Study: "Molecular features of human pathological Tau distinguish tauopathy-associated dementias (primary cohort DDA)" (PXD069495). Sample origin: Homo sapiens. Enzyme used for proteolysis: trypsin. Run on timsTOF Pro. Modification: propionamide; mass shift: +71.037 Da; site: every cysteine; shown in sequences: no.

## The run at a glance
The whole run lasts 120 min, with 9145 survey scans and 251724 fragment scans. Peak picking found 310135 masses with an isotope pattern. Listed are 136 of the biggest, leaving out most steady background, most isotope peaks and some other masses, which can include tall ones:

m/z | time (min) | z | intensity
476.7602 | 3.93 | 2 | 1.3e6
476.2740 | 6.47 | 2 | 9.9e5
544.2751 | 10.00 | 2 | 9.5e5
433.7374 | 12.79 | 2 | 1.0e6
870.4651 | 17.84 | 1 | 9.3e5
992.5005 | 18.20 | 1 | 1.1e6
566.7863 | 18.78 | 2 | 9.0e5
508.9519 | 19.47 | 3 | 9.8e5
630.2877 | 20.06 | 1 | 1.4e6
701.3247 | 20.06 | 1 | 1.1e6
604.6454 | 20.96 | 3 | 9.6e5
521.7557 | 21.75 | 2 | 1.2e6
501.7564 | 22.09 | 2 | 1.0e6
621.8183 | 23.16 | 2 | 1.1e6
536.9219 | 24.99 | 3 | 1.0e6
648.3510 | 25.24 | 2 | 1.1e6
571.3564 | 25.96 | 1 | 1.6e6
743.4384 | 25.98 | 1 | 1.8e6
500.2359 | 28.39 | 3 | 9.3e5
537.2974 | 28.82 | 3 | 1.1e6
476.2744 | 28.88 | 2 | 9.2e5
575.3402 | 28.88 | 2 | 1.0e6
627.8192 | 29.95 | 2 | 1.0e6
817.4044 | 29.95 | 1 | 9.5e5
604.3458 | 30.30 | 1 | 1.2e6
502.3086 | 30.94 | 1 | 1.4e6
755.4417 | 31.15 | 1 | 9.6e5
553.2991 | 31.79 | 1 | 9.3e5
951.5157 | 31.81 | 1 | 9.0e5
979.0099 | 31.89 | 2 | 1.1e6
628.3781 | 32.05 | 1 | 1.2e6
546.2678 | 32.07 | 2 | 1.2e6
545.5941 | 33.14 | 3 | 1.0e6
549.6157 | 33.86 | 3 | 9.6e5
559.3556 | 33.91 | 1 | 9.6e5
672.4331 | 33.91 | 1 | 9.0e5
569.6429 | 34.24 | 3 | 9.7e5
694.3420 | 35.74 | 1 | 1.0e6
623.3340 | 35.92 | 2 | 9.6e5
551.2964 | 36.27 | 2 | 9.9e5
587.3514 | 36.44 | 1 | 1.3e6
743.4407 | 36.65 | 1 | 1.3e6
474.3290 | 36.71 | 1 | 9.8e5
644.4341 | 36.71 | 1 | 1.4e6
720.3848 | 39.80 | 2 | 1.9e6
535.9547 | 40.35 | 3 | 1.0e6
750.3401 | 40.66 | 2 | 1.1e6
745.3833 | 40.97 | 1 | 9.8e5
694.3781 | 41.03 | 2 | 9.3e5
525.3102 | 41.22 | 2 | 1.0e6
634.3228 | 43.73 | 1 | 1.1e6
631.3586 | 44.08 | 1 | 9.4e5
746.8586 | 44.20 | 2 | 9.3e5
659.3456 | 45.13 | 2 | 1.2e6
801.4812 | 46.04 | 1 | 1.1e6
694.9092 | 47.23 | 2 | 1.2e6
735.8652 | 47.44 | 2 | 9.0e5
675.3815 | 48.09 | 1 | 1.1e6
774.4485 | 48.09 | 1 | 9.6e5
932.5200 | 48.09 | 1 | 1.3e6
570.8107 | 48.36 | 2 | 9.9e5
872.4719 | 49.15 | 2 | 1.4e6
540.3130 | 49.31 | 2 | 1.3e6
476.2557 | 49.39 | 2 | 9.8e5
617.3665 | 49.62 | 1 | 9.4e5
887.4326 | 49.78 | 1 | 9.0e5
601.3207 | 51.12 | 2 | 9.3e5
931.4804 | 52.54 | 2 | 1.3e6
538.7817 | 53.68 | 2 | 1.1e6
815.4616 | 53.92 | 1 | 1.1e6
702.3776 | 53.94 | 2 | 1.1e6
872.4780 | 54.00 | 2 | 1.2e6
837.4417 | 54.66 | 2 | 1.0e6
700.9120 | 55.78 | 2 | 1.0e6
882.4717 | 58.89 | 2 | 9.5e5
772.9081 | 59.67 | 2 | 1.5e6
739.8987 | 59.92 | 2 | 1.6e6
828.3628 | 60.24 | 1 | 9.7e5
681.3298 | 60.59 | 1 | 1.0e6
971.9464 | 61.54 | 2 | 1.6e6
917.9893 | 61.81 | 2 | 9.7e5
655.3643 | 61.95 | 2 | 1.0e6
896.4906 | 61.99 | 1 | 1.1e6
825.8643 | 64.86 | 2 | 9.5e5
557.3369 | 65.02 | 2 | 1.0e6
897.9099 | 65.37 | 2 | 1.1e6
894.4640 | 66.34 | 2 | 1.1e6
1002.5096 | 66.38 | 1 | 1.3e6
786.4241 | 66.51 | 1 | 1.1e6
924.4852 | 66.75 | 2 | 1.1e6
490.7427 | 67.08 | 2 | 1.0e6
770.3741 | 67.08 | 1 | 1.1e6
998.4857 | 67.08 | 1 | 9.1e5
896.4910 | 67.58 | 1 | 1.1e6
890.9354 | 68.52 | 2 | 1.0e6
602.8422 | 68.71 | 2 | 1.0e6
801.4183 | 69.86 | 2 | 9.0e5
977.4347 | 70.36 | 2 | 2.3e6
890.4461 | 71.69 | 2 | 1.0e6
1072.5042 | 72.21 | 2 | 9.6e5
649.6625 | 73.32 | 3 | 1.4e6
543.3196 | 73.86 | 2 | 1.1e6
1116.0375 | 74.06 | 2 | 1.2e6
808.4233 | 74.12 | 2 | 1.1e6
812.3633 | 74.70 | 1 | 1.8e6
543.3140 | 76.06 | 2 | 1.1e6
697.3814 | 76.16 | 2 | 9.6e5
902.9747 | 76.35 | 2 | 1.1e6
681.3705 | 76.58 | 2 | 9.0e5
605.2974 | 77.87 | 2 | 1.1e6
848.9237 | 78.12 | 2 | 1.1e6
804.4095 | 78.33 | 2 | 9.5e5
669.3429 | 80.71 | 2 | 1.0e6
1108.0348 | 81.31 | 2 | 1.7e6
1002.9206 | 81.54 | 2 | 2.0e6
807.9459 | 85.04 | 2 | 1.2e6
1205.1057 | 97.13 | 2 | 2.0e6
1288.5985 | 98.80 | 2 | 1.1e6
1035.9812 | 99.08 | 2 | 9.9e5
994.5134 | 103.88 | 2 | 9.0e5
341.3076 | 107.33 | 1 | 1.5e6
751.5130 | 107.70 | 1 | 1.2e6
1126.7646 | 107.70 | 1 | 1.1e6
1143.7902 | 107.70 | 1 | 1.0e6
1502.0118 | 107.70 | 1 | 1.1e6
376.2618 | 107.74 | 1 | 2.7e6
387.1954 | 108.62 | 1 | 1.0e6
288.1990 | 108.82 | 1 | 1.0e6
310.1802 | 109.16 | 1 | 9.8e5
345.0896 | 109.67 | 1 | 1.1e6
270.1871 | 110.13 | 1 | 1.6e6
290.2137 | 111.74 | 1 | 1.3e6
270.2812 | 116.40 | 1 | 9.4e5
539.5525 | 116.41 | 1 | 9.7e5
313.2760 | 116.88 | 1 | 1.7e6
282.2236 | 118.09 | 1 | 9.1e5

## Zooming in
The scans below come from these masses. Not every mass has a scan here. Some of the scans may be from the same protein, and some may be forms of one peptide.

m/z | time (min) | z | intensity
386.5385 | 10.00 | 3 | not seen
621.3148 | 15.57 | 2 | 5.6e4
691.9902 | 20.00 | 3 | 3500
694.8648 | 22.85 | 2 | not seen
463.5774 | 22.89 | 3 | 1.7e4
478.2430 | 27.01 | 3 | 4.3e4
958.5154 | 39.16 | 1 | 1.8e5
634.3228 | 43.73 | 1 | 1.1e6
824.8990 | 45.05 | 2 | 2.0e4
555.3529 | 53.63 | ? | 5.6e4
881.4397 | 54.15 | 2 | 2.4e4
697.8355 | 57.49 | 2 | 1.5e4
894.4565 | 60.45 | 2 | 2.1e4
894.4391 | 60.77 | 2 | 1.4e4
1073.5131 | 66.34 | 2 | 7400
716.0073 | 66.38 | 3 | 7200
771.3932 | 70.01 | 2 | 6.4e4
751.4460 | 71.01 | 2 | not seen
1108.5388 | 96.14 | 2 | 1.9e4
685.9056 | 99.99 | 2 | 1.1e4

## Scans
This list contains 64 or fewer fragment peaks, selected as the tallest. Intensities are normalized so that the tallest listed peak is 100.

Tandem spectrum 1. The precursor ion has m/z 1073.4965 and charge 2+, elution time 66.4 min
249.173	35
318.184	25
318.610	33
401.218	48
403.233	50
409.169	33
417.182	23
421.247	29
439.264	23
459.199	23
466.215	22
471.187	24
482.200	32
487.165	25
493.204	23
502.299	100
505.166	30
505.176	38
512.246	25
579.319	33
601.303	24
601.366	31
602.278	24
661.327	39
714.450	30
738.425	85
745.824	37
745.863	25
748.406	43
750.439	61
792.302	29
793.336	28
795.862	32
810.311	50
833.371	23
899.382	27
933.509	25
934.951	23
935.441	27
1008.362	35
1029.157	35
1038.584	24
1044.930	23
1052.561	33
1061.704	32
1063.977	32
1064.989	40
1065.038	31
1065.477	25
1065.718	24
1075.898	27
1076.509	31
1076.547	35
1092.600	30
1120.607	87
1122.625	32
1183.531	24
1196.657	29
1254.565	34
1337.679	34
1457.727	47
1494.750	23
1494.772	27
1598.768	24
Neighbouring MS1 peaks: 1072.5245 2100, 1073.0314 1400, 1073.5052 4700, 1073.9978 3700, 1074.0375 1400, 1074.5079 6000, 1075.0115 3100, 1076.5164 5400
Call: DSGACFSASEPDAVHVVLDR
Confidence in the match: 0.90
Runners-up: -
Peak labels:
403.233	y3
502.299	y4
601.366	y5
738.425	y6
1120.607	y10
1494.750	y14
505.176	b5
810.311	b8
934.951	y17-H2O(2+)
935.441	y17-NH3(2+)
487.165	b5-H2O
792.302	b8-H2O
1008.362	b10-H2O
1064.989	precursor-NH3(2+)

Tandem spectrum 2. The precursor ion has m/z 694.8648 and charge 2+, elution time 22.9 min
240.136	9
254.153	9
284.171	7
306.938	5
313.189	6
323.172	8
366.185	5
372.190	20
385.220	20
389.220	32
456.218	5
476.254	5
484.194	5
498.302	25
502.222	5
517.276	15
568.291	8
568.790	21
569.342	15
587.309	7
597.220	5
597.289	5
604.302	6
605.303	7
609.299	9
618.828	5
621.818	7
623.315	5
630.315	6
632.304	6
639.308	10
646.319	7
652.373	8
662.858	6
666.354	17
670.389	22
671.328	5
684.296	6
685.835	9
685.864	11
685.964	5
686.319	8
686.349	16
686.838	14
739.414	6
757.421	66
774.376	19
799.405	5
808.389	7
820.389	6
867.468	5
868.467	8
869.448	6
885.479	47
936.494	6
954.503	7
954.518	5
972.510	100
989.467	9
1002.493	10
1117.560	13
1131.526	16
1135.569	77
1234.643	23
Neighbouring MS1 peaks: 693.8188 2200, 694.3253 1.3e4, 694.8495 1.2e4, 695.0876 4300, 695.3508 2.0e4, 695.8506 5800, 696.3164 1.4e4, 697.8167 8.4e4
Call: GPVYSQSTALTHK
Confidence in the match: 0.99
Runners-up: -
Peak labels:
284.171	y2
385.220	y3
498.302	y4
569.342	y5
670.389	y6
757.421	y7
885.479	y8
972.510	y9
1135.569	y10
568.291	y10(2+)
1234.643	y11
666.354	y12(2+)
254.153	b3
632.304	b6
820.389	b8
621.818	b12(2+)
652.373	y6-H2O
739.414	y7-H2O
867.468	y8-H2O
954.503	y9-H2O
1117.560	y10-H2O
685.864	precursor-H2O(2+)
686.349	precursor-NH3(2+)

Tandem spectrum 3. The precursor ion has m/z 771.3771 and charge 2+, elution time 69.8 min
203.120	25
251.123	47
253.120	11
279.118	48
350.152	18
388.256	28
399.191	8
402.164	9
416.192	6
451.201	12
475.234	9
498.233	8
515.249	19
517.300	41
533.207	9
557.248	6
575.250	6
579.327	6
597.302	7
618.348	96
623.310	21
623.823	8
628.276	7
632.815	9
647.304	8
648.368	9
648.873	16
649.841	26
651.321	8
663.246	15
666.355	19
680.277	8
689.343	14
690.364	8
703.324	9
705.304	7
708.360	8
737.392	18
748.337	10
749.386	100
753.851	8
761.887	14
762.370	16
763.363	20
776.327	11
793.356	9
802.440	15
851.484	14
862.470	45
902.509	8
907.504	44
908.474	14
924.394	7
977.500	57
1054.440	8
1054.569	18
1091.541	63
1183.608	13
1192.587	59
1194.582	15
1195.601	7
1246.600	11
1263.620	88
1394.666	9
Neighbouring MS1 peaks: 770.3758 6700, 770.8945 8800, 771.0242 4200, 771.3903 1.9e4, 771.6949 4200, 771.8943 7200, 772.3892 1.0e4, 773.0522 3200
Call: FMATNDLMTELQK
Confidence in the match: 0.99
Runners-up: -
Peak labels:
388.256	y3
517.300	y4
618.348	y5
749.386	y6
862.470	y7
977.500	y8
1091.541	y9
1192.587	y10
1263.620	y11
1394.666	y12
279.118	b2
350.152	b3
451.201	b4
680.277	b6
793.356	b7
924.394	b8
1246.600	y11-NH3
623.310	y11-H2O(2+)
663.246	b6-NH3
776.327	b7-NH3
251.123	a2
762.370	precursor-H2O(2+)
402.164	internal ATND
Likely interfering peptide: ANATEFGLASGVFTR (2+, m/z 770.90): y5 579.327, y6 666.355, y7 737.392, y9 907.504, y10 1054.569, y11 1183.608

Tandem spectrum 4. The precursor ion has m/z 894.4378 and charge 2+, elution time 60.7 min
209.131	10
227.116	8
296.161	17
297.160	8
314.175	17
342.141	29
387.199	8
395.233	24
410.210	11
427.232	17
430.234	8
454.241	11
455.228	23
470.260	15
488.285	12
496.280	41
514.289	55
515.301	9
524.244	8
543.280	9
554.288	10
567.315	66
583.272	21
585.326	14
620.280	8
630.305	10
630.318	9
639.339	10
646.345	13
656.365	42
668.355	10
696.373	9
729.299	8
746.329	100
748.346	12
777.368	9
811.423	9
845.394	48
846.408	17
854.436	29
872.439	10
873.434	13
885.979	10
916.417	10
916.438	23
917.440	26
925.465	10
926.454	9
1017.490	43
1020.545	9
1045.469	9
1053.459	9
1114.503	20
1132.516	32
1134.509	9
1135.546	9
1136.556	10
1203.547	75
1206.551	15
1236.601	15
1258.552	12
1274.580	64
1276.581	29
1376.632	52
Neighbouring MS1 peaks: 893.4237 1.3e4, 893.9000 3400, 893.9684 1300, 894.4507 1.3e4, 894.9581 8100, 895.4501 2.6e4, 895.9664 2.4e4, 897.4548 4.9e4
Call: (+26)-LSSVTAADTAVYYCAR
Confidence in the match: 0.90
Runners-up: -
Peak labels:
583.272	y4
746.329	y5
845.394	y6
916.438	y7
1017.490	y8
1132.516	y9
1203.547	y10
1274.580	y11
314.175	b3
514.289	b5
585.326	b6
656.365	b7
872.439	b9
729.299	y5-NH3
1114.503	y9-H2O
209.131	b2-H2O
296.161	b3-H2O
395.233	b4-H2O
496.280	b5-H2O
567.315	b6-H2O
854.436	b9-H2O
925.465	b10-H2O
917.440	y7 isotope

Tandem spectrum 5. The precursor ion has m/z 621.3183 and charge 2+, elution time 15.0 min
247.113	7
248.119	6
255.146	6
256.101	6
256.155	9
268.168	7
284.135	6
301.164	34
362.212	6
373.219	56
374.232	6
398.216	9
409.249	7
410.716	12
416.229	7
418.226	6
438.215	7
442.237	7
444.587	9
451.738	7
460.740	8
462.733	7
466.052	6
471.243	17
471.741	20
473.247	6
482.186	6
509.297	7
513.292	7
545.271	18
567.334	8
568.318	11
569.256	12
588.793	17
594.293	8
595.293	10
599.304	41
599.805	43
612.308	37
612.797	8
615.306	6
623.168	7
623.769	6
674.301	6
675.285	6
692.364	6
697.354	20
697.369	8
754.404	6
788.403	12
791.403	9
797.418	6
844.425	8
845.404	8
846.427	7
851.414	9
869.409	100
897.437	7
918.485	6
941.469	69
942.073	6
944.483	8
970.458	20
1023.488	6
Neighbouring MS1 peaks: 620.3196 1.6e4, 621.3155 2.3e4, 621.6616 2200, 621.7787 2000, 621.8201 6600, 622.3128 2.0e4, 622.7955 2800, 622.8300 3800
Call: GSRPGIEGDTPR
Confidence in the match: 0.99
Runners-up: -
Peak labels:
373.219	y3
545.271	y5
674.301	y6
844.425	y8
941.469	y9
471.243	y9(2+)
301.164	b3
398.216	b4
568.318	b6
697.369	b7
869.409	b9
970.458	b10
255.146	y2-NH3
462.733	y9-NH3(2+)
284.135	b3-NH3
438.215	b5-NH3
851.414	b9-H2O
612.308	precursor-H2O(2+)
612.797	precursor-NH3(2+)
268.168	internal PGI
569.256	internal PGIEGD
471.741	y9(2+) isotope

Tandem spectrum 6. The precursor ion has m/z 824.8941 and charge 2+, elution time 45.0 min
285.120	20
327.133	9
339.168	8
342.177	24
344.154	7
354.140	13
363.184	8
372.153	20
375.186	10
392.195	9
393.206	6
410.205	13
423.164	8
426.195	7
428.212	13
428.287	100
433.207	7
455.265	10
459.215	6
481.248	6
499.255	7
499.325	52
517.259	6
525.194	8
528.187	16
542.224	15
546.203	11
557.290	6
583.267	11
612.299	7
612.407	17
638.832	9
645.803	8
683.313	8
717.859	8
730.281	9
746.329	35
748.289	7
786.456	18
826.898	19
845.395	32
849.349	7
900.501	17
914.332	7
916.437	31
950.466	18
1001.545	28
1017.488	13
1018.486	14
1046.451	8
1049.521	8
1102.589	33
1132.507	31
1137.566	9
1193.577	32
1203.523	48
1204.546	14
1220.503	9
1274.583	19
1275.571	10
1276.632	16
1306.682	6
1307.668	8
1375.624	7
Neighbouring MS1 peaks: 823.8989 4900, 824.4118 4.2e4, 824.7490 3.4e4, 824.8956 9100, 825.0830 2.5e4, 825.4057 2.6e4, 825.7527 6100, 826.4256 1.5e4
Against scan 4, this peptide measures about 139.09 Da lighter. Recurring here: scan 4's y4, y5, y6, y7, y8, y9, y10 and y11.
Call: SSVTAADTAVYYCAR
Confidence in the match: 0.99
Runners-up: -
Peak labels:
583.267	y4
746.329	y5
845.395	y6
916.437	y7
1017.488	y8
1132.507	y9
1203.523	y10
1274.583	y11
1375.624	y12
375.186	b4
517.259	b6
428.212	b5-H2O
499.255	b6-H2O
1018.486	y8 isotope

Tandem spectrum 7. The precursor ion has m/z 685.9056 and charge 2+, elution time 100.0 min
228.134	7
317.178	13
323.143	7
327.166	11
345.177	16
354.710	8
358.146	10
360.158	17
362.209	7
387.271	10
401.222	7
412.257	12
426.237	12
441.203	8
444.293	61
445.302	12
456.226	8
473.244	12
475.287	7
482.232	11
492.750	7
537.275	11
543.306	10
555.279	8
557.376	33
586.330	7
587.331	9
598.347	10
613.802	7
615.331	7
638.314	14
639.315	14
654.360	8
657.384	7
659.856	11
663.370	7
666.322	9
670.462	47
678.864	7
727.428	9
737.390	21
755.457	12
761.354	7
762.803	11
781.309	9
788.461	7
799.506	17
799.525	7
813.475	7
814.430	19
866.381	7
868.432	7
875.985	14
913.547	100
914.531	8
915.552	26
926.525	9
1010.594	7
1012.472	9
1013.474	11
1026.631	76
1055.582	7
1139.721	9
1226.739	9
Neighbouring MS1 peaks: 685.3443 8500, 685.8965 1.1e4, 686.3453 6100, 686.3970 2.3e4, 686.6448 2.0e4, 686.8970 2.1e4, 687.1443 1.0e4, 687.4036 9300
Call: SGSILNELIGLVR
Confidence in the match: 0.99
Runners-up: -
Peak labels:
387.271	y3
444.293	y4
557.376	y5
670.462	y6
799.506	y7
913.547	y8
1026.631	y9
1139.721	y10
1226.739	y11
345.177	b4
814.430	b8
327.166	b4-H2O
555.279	b6-NH3
228.134	internal LN

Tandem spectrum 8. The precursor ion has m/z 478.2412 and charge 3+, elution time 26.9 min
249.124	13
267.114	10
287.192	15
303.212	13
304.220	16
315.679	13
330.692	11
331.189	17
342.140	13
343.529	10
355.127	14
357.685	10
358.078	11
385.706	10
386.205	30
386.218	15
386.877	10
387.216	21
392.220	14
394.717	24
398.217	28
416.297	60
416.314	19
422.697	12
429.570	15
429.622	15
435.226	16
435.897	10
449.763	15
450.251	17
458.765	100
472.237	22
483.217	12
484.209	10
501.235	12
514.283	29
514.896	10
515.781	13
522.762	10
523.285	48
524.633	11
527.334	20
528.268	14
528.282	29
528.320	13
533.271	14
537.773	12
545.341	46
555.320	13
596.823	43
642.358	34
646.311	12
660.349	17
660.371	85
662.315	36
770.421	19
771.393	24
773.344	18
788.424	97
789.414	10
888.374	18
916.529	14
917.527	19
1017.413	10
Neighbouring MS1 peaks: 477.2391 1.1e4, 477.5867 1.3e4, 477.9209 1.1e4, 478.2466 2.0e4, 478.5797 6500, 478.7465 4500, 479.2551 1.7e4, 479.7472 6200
Call: (pyro)-QEFEKQDELKR
Confidence in the match: 0.99
Runners-up: -
Peak labels:
303.212	y2
416.297	y3
545.341	y4
660.371	y5
330.692	y5(2+)
788.424	y6
394.717	y6(2+)
916.529	y7
458.765	y7(2+)
523.285	y8(2+)
596.823	y9(2+)
398.217	y9(3+)
773.344	b6
888.374	b7
1017.413	b8
527.334	y4-H2O
528.320	y4-NH3
642.358	y5-H2O
770.421	y6-H2O
771.393	y6-NH3
385.706	y6-H2O(2+)
386.205	y6-NH3(2+)
449.763	y7-H2O(2+)
450.251	y7-NH3(2+)
514.283	y8-H2O(2+)
472.237	precursor-H2O(3+)
501.235	internal EKQD
533.271	internal FEKQ

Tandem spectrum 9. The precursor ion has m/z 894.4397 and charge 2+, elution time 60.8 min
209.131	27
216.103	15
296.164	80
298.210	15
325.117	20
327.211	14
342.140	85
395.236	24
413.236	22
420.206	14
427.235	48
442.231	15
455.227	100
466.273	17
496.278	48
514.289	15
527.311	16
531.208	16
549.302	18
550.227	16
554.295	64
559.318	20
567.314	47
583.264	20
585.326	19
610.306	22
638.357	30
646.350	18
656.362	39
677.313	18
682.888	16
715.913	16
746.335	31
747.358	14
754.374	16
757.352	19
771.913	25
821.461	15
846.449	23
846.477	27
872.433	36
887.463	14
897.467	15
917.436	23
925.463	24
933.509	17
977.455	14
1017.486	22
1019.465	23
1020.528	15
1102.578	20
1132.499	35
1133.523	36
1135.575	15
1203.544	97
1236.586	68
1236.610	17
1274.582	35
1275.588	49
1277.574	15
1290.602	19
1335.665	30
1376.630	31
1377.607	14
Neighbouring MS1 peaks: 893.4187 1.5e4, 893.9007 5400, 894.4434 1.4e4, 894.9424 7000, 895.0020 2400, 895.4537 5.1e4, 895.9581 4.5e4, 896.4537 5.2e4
Same precursor as scan 4 and at about the same time. Shared peaks include that scan's b7, b9, y4, y5, y8, y9, y10 and y11.
Call: (+26)-LSSVTAADTAVYYCAR
Confidence in the match: 0.90
Runners-up: -
Peak labels:
420.206	y3
583.264	y4
746.335	y5
1017.486	y8
1132.499	y9
1203.544	y10
1274.582	y11
413.236	b4
514.289	b5
585.326	b6
656.362	b7
872.433	b9
209.131	b2-H2O
296.164	b3-H2O
395.236	b4-H2O
496.278	b5-H2O
567.314	b6-H2O
638.357	b7-H2O
925.463	b10-H2O
1275.588	y11 isotope

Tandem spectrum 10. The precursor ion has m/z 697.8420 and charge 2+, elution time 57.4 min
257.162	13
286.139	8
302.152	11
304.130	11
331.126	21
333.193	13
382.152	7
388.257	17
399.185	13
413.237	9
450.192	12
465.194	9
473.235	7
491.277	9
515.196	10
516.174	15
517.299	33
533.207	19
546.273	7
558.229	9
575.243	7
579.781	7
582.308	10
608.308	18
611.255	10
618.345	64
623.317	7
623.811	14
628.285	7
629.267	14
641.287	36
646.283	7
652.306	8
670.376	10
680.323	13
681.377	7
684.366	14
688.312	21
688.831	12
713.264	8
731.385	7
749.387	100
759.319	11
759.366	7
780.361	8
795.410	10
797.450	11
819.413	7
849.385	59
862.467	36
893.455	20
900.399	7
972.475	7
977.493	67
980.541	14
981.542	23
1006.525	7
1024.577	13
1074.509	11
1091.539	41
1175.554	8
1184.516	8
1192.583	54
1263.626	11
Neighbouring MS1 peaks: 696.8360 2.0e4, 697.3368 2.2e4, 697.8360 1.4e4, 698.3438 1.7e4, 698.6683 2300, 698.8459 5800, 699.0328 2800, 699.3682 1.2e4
Compared with scan 3, the neutral mass is about 147.07 Da lighter. Shared peaks include scan 3's y4, y5, y6, y7, y8, y9, y10 and y11. Moved by the same mass: scan 3's b4 to 304.130 (b3 here), b6 to 533.207 (b5 here), b7 to 646.283 (b6 here).
Call: MATNDLMTELQK
Confidence in the match: 0.99
Runners-up: -
Peak labels:
388.257	y3
517.299	y4
618.345	y5
749.387	y6
862.467	y7
977.493	y8
1091.539	y9
546.273	y9(2+)
1192.583	y10
1263.626	y11
304.130	b3
533.207	b5
646.283	b6
257.162	y2-H2O
731.385	y6-H2O
1074.509	y9-NH3
1175.554	y10-NH3
623.317	y11-H2O(2+)
623.811	y11-NH3(2+)
515.196	b5-H2O
516.174	b5-NH3
628.285	b6-H2O
629.267	b6-NH3
759.319	b7-H2O
688.831	precursor-H2O(2+)
331.126	internal TND

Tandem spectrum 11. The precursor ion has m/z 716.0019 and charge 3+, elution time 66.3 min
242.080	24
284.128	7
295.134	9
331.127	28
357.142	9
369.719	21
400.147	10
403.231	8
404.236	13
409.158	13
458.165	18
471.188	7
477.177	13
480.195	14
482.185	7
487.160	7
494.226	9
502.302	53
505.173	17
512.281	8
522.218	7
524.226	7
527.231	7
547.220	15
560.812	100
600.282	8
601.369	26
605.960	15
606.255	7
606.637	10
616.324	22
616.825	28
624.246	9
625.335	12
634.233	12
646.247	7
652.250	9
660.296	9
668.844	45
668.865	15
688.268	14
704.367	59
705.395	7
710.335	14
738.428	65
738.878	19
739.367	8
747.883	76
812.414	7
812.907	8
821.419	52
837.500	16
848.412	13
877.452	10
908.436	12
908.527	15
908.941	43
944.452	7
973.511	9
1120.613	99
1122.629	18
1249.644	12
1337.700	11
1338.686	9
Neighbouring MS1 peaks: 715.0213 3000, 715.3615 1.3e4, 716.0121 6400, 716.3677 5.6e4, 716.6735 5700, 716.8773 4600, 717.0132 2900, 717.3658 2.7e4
The same neutral mass as scan 1, in a different charge state and at about the same time. Recurring here: that scan's b5, y3, y4, y5, y6 and y10.
Call: DSGACFSASEPDAVHVVLDR
Confidence in the match: 0.99
Runners-up: -
Peak labels:
403.231	y3
502.302	y4
601.369	y5
738.428	y6
369.719	y6(2+)
837.500	y7
908.527	y8
512.281	y9(2+)
1120.613	y10
560.812	y10(2+)
1249.644	y11
625.335	y11(2+)
668.844	y12(2+)
704.367	y13(2+)
747.883	y14(2+)
821.419	y15(2+)
908.436	y16(2+)
331.127	b4
505.173	b5
652.250	b6
616.324	y11-H2O(2+)
616.825	y11-NH3(2+)
738.878	y14-H2O(2+)
739.367	y14-NH3(2+)
812.414	y15-H2O(2+)
812.907	y15-NH3(2+)
242.080	b3-H2O
487.160	b5-H2O
634.233	b6-H2O
477.177	a5
624.246	a6
710.335	precursor-NH3(3+)
284.128	internal PDA
409.158	internal CFS
480.195	internal ACFS

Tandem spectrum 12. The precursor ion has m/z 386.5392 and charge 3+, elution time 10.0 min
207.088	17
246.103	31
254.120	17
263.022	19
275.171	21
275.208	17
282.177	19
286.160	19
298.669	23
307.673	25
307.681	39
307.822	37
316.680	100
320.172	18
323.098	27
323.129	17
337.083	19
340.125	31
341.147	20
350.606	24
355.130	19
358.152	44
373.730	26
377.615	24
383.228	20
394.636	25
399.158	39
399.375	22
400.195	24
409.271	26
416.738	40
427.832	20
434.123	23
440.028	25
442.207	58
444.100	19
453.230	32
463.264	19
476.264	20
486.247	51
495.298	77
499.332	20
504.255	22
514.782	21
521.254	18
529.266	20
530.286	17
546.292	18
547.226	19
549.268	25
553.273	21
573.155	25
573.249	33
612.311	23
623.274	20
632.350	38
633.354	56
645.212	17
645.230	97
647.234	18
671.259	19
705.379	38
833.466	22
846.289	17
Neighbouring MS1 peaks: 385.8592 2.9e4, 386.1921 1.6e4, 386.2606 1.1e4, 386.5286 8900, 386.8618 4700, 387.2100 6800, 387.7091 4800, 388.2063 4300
Call: ED(-h2o)VSLHGYKK
Confidence in the match: 0.75
Runners-up: E(-h2o)DVSLHGYKK [0.10]
Peak labels, assuming the first:
275.208	y2
495.298	y4
632.350	y5
316.680	y5(2+)
416.738	y7(2+)
514.782	y9(2+)
442.207	b8(2+)

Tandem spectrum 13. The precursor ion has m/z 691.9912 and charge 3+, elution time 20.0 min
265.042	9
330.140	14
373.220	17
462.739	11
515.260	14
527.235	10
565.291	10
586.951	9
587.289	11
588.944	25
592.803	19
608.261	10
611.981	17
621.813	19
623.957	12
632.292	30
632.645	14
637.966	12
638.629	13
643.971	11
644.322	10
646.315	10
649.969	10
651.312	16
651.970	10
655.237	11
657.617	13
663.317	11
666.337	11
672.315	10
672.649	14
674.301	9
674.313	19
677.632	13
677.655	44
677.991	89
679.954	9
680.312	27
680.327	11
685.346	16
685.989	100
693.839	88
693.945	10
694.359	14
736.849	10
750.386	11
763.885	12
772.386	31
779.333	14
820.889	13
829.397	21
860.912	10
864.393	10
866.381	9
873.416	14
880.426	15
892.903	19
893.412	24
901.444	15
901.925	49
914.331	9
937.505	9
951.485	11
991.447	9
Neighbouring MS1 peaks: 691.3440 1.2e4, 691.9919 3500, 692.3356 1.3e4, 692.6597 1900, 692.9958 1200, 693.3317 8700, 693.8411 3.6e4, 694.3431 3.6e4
Call: no confident match

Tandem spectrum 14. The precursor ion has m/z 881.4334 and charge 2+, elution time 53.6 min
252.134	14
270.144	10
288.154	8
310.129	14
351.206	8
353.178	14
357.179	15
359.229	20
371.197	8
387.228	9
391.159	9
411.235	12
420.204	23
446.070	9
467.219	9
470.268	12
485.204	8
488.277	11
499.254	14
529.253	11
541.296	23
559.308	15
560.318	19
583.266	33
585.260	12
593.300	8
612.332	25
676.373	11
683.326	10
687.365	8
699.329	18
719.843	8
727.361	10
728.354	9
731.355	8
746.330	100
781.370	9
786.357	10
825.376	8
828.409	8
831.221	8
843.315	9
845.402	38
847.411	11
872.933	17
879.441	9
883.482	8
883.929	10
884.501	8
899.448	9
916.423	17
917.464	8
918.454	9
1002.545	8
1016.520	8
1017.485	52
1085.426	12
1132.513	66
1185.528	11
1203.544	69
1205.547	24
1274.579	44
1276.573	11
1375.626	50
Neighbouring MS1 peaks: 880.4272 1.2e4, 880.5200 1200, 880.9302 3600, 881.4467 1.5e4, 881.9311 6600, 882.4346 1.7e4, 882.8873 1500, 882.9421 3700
Relative to scan 4, the neutral mass is about 26.01 Da lighter. The peaks in common include that scan's y4, y5, y6, y7, y8, y9, y10 and y11. Shifted by that mass: scan 4's b5 to 488.277, b6 to 559.308.
Call: LSSVTAADTAVYYCAR
Confidence in the match: 0.99
Runners-up: -
Peak labels:
420.204	y3
583.266	y4
746.330	y5
845.402	y6
916.423	y7
1017.485	y8
1132.513	y9
1203.544	y10
1274.579	y11
1375.626	y12
781.370	y14(2+)
288.154	b3
387.228	b4
488.277	b5
559.308	b6
917.464	b10
1016.520	b11
1185.528	y10-H2O
270.144	b3-H2O
470.268	b5-H2O
541.296	b6-H2O
612.332	b7-H2O
727.361	b8-H2O
828.409	b9-H2O
899.448	b10-H2O
359.229	a4

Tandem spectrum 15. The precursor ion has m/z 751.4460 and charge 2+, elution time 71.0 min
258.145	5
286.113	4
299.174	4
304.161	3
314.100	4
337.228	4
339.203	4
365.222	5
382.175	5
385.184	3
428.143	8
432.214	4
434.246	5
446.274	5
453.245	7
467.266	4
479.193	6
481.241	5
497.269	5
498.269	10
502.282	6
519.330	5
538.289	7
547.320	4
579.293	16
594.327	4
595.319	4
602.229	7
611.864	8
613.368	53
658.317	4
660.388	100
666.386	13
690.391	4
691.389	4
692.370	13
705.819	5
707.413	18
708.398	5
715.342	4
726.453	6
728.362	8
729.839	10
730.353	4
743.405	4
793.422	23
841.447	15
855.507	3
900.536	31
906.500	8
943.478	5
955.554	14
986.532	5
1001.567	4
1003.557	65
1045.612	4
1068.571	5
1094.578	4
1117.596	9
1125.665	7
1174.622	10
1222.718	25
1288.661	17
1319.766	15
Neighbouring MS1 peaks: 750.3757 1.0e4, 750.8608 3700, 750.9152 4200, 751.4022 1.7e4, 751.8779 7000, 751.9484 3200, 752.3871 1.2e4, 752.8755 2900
Call: GGGGGVLPLTPPPQVR
Confidence in the match: 0.90
Runners-up: -
Peak labels:
286.113	b5
385.184	b6
498.269	b7
595.319	b8
708.398	b9
906.500	b11
1003.557	b12
690.391	b9-H2O

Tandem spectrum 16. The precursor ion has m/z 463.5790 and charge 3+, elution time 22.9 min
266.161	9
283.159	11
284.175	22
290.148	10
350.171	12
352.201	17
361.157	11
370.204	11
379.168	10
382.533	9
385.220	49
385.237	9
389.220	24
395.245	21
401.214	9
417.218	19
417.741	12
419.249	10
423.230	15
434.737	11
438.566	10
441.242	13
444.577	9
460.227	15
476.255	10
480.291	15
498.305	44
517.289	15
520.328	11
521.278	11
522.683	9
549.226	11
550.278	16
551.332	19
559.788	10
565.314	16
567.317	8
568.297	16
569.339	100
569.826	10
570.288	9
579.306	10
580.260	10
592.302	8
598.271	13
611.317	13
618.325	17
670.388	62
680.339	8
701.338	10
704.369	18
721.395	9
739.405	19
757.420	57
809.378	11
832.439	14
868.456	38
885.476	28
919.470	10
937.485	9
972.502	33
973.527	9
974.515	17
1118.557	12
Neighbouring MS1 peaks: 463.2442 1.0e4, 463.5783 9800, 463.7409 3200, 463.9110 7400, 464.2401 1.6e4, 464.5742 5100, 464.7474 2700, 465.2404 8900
The same neutral mass as scan 2, at another charge and at about the same time. The peaks in common include that scan's y3, y4, y5, y6, y7, y8, y9 and y10(2+).
Call: GPVYSQSTALTHK
Confidence in the match: 0.99
Runners-up: -
Peak labels:
284.175	y2
385.220	y3
498.305	y4
569.339	y5
670.388	y6
757.420	y7
885.476	y8
972.502	y9
568.297	y10(2+)
417.218	b4
266.161	y2-H2O
480.291	y4-H2O
551.332	y5-H2O
739.405	y7-H2O
370.204	y7-H2O(2+)
868.456	y8-NH3
434.737	y8-NH3(2+)
1118.557	y10-NH3
559.788	y10-NH3(2+)
701.338	b7-H2O
389.220	a4
350.171	internal VYS
352.201	internal LTH

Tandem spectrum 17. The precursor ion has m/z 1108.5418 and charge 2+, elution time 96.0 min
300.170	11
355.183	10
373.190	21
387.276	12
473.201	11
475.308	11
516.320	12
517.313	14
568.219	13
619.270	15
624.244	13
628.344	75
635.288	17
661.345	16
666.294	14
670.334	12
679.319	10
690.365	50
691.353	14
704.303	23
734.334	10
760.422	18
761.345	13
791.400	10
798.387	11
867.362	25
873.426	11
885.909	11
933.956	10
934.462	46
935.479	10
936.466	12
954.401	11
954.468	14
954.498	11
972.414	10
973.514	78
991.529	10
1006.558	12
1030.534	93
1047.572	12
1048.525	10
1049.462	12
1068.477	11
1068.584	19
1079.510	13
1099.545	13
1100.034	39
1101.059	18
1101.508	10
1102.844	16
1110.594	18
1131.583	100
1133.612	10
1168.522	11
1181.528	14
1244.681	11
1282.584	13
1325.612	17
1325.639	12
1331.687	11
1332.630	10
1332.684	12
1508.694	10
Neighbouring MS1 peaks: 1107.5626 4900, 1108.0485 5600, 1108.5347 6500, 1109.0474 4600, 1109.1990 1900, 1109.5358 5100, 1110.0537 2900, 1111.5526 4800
Call: SWVFDSYSLTGPSVCELVR
Confidence in the match: 0.99
Runners-up: -
Peak labels:
387.276	y3
516.320	y4
690.365	y5
973.514	y8
1030.534	y9
1131.583	y10
1244.681	y11
1331.687	y12
791.400	y14(2+)
373.190	b3
635.288	b5
972.414	b8
355.183	b3-H2O
704.303	b6-H2O
867.362	b7-H2O
954.401	b8-H2O
1168.522	b10-H2O
1508.694	b14-H2O
1099.545	precursor-H2O(2+)
1100.034	precursor-NH3(2+)
1332.684	y12 isotope

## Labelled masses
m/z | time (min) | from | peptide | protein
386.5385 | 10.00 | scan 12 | ED(-h2o)VSLHGYKK (site uncertain) | TWF1
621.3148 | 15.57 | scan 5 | GSRPGIEGDTPR | DPYSL3
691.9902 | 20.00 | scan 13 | unlabelled | -
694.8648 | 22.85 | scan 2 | GPVYSQSTALTHK | CAND1
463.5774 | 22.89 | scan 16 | GPVYSQSTALTHK | CAND1
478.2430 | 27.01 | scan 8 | (pyro)-QEFEKQDELKR | CAND1 (or a close relative)
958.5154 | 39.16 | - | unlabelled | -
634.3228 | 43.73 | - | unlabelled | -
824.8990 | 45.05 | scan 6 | SSVTAADTAVYYCAR | IGHV4-4 (or a close relative)
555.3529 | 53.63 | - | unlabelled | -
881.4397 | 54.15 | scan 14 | LSSVTAADTAVYYCAR | IGHV4-4 (or a close relative)
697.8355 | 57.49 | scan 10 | MATNDLMTELQK | CAND1
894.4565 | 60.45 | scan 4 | (+26)-LSSVTAADTAVYYCAR | IGHV4-4 (or a close relative)
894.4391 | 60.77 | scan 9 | (+26)-LSSVTAADTAVYYCAR | IGHV4-4 (or a close relative)
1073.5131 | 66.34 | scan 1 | DSGACFSASEPDAVHVVLDR | GATD1
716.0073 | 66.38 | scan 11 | DSGACFSASEPDAVHVVLDR | GATD1
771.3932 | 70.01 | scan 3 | FMATNDLMTELQK | CAND1
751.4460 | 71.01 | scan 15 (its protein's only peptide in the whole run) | GGGGGVLPLTPPPQVR | RHBG (rests on one peptide)
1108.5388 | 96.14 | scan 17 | SWVFDSYSLTGPSVCELVR | GATD1
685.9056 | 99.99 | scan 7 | SGSILNELIGLVR | CAND1

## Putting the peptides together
- Scans 1, 11 and 17: 2 peptides of Glutamine amidotransferase-like class 1 domain-containing protein 1 (GATD1, Q8NB37). These scans cover residues 140-158 and 175-194 of its 220 residues.
- Scans 2, 3, 7, 8, 10 and 16: 5 peptides of Cullin-associated NEDD8-dissociated protein 1 (CAND1, Q86VP6). These scans cover residues 24-36, 731-743, 781-793 and 1164-1174 of its 1230 residues. 1 of the peptides could also come from a close relative.
- Scans 4, 6, 9 and 14: 2 peptides of Immunoglobulin heavy variable 4-4 (IGHV4-4, A0A075B6R2). These scans cover residues 102-117 of its 117 residues. Each could also come from a close relative.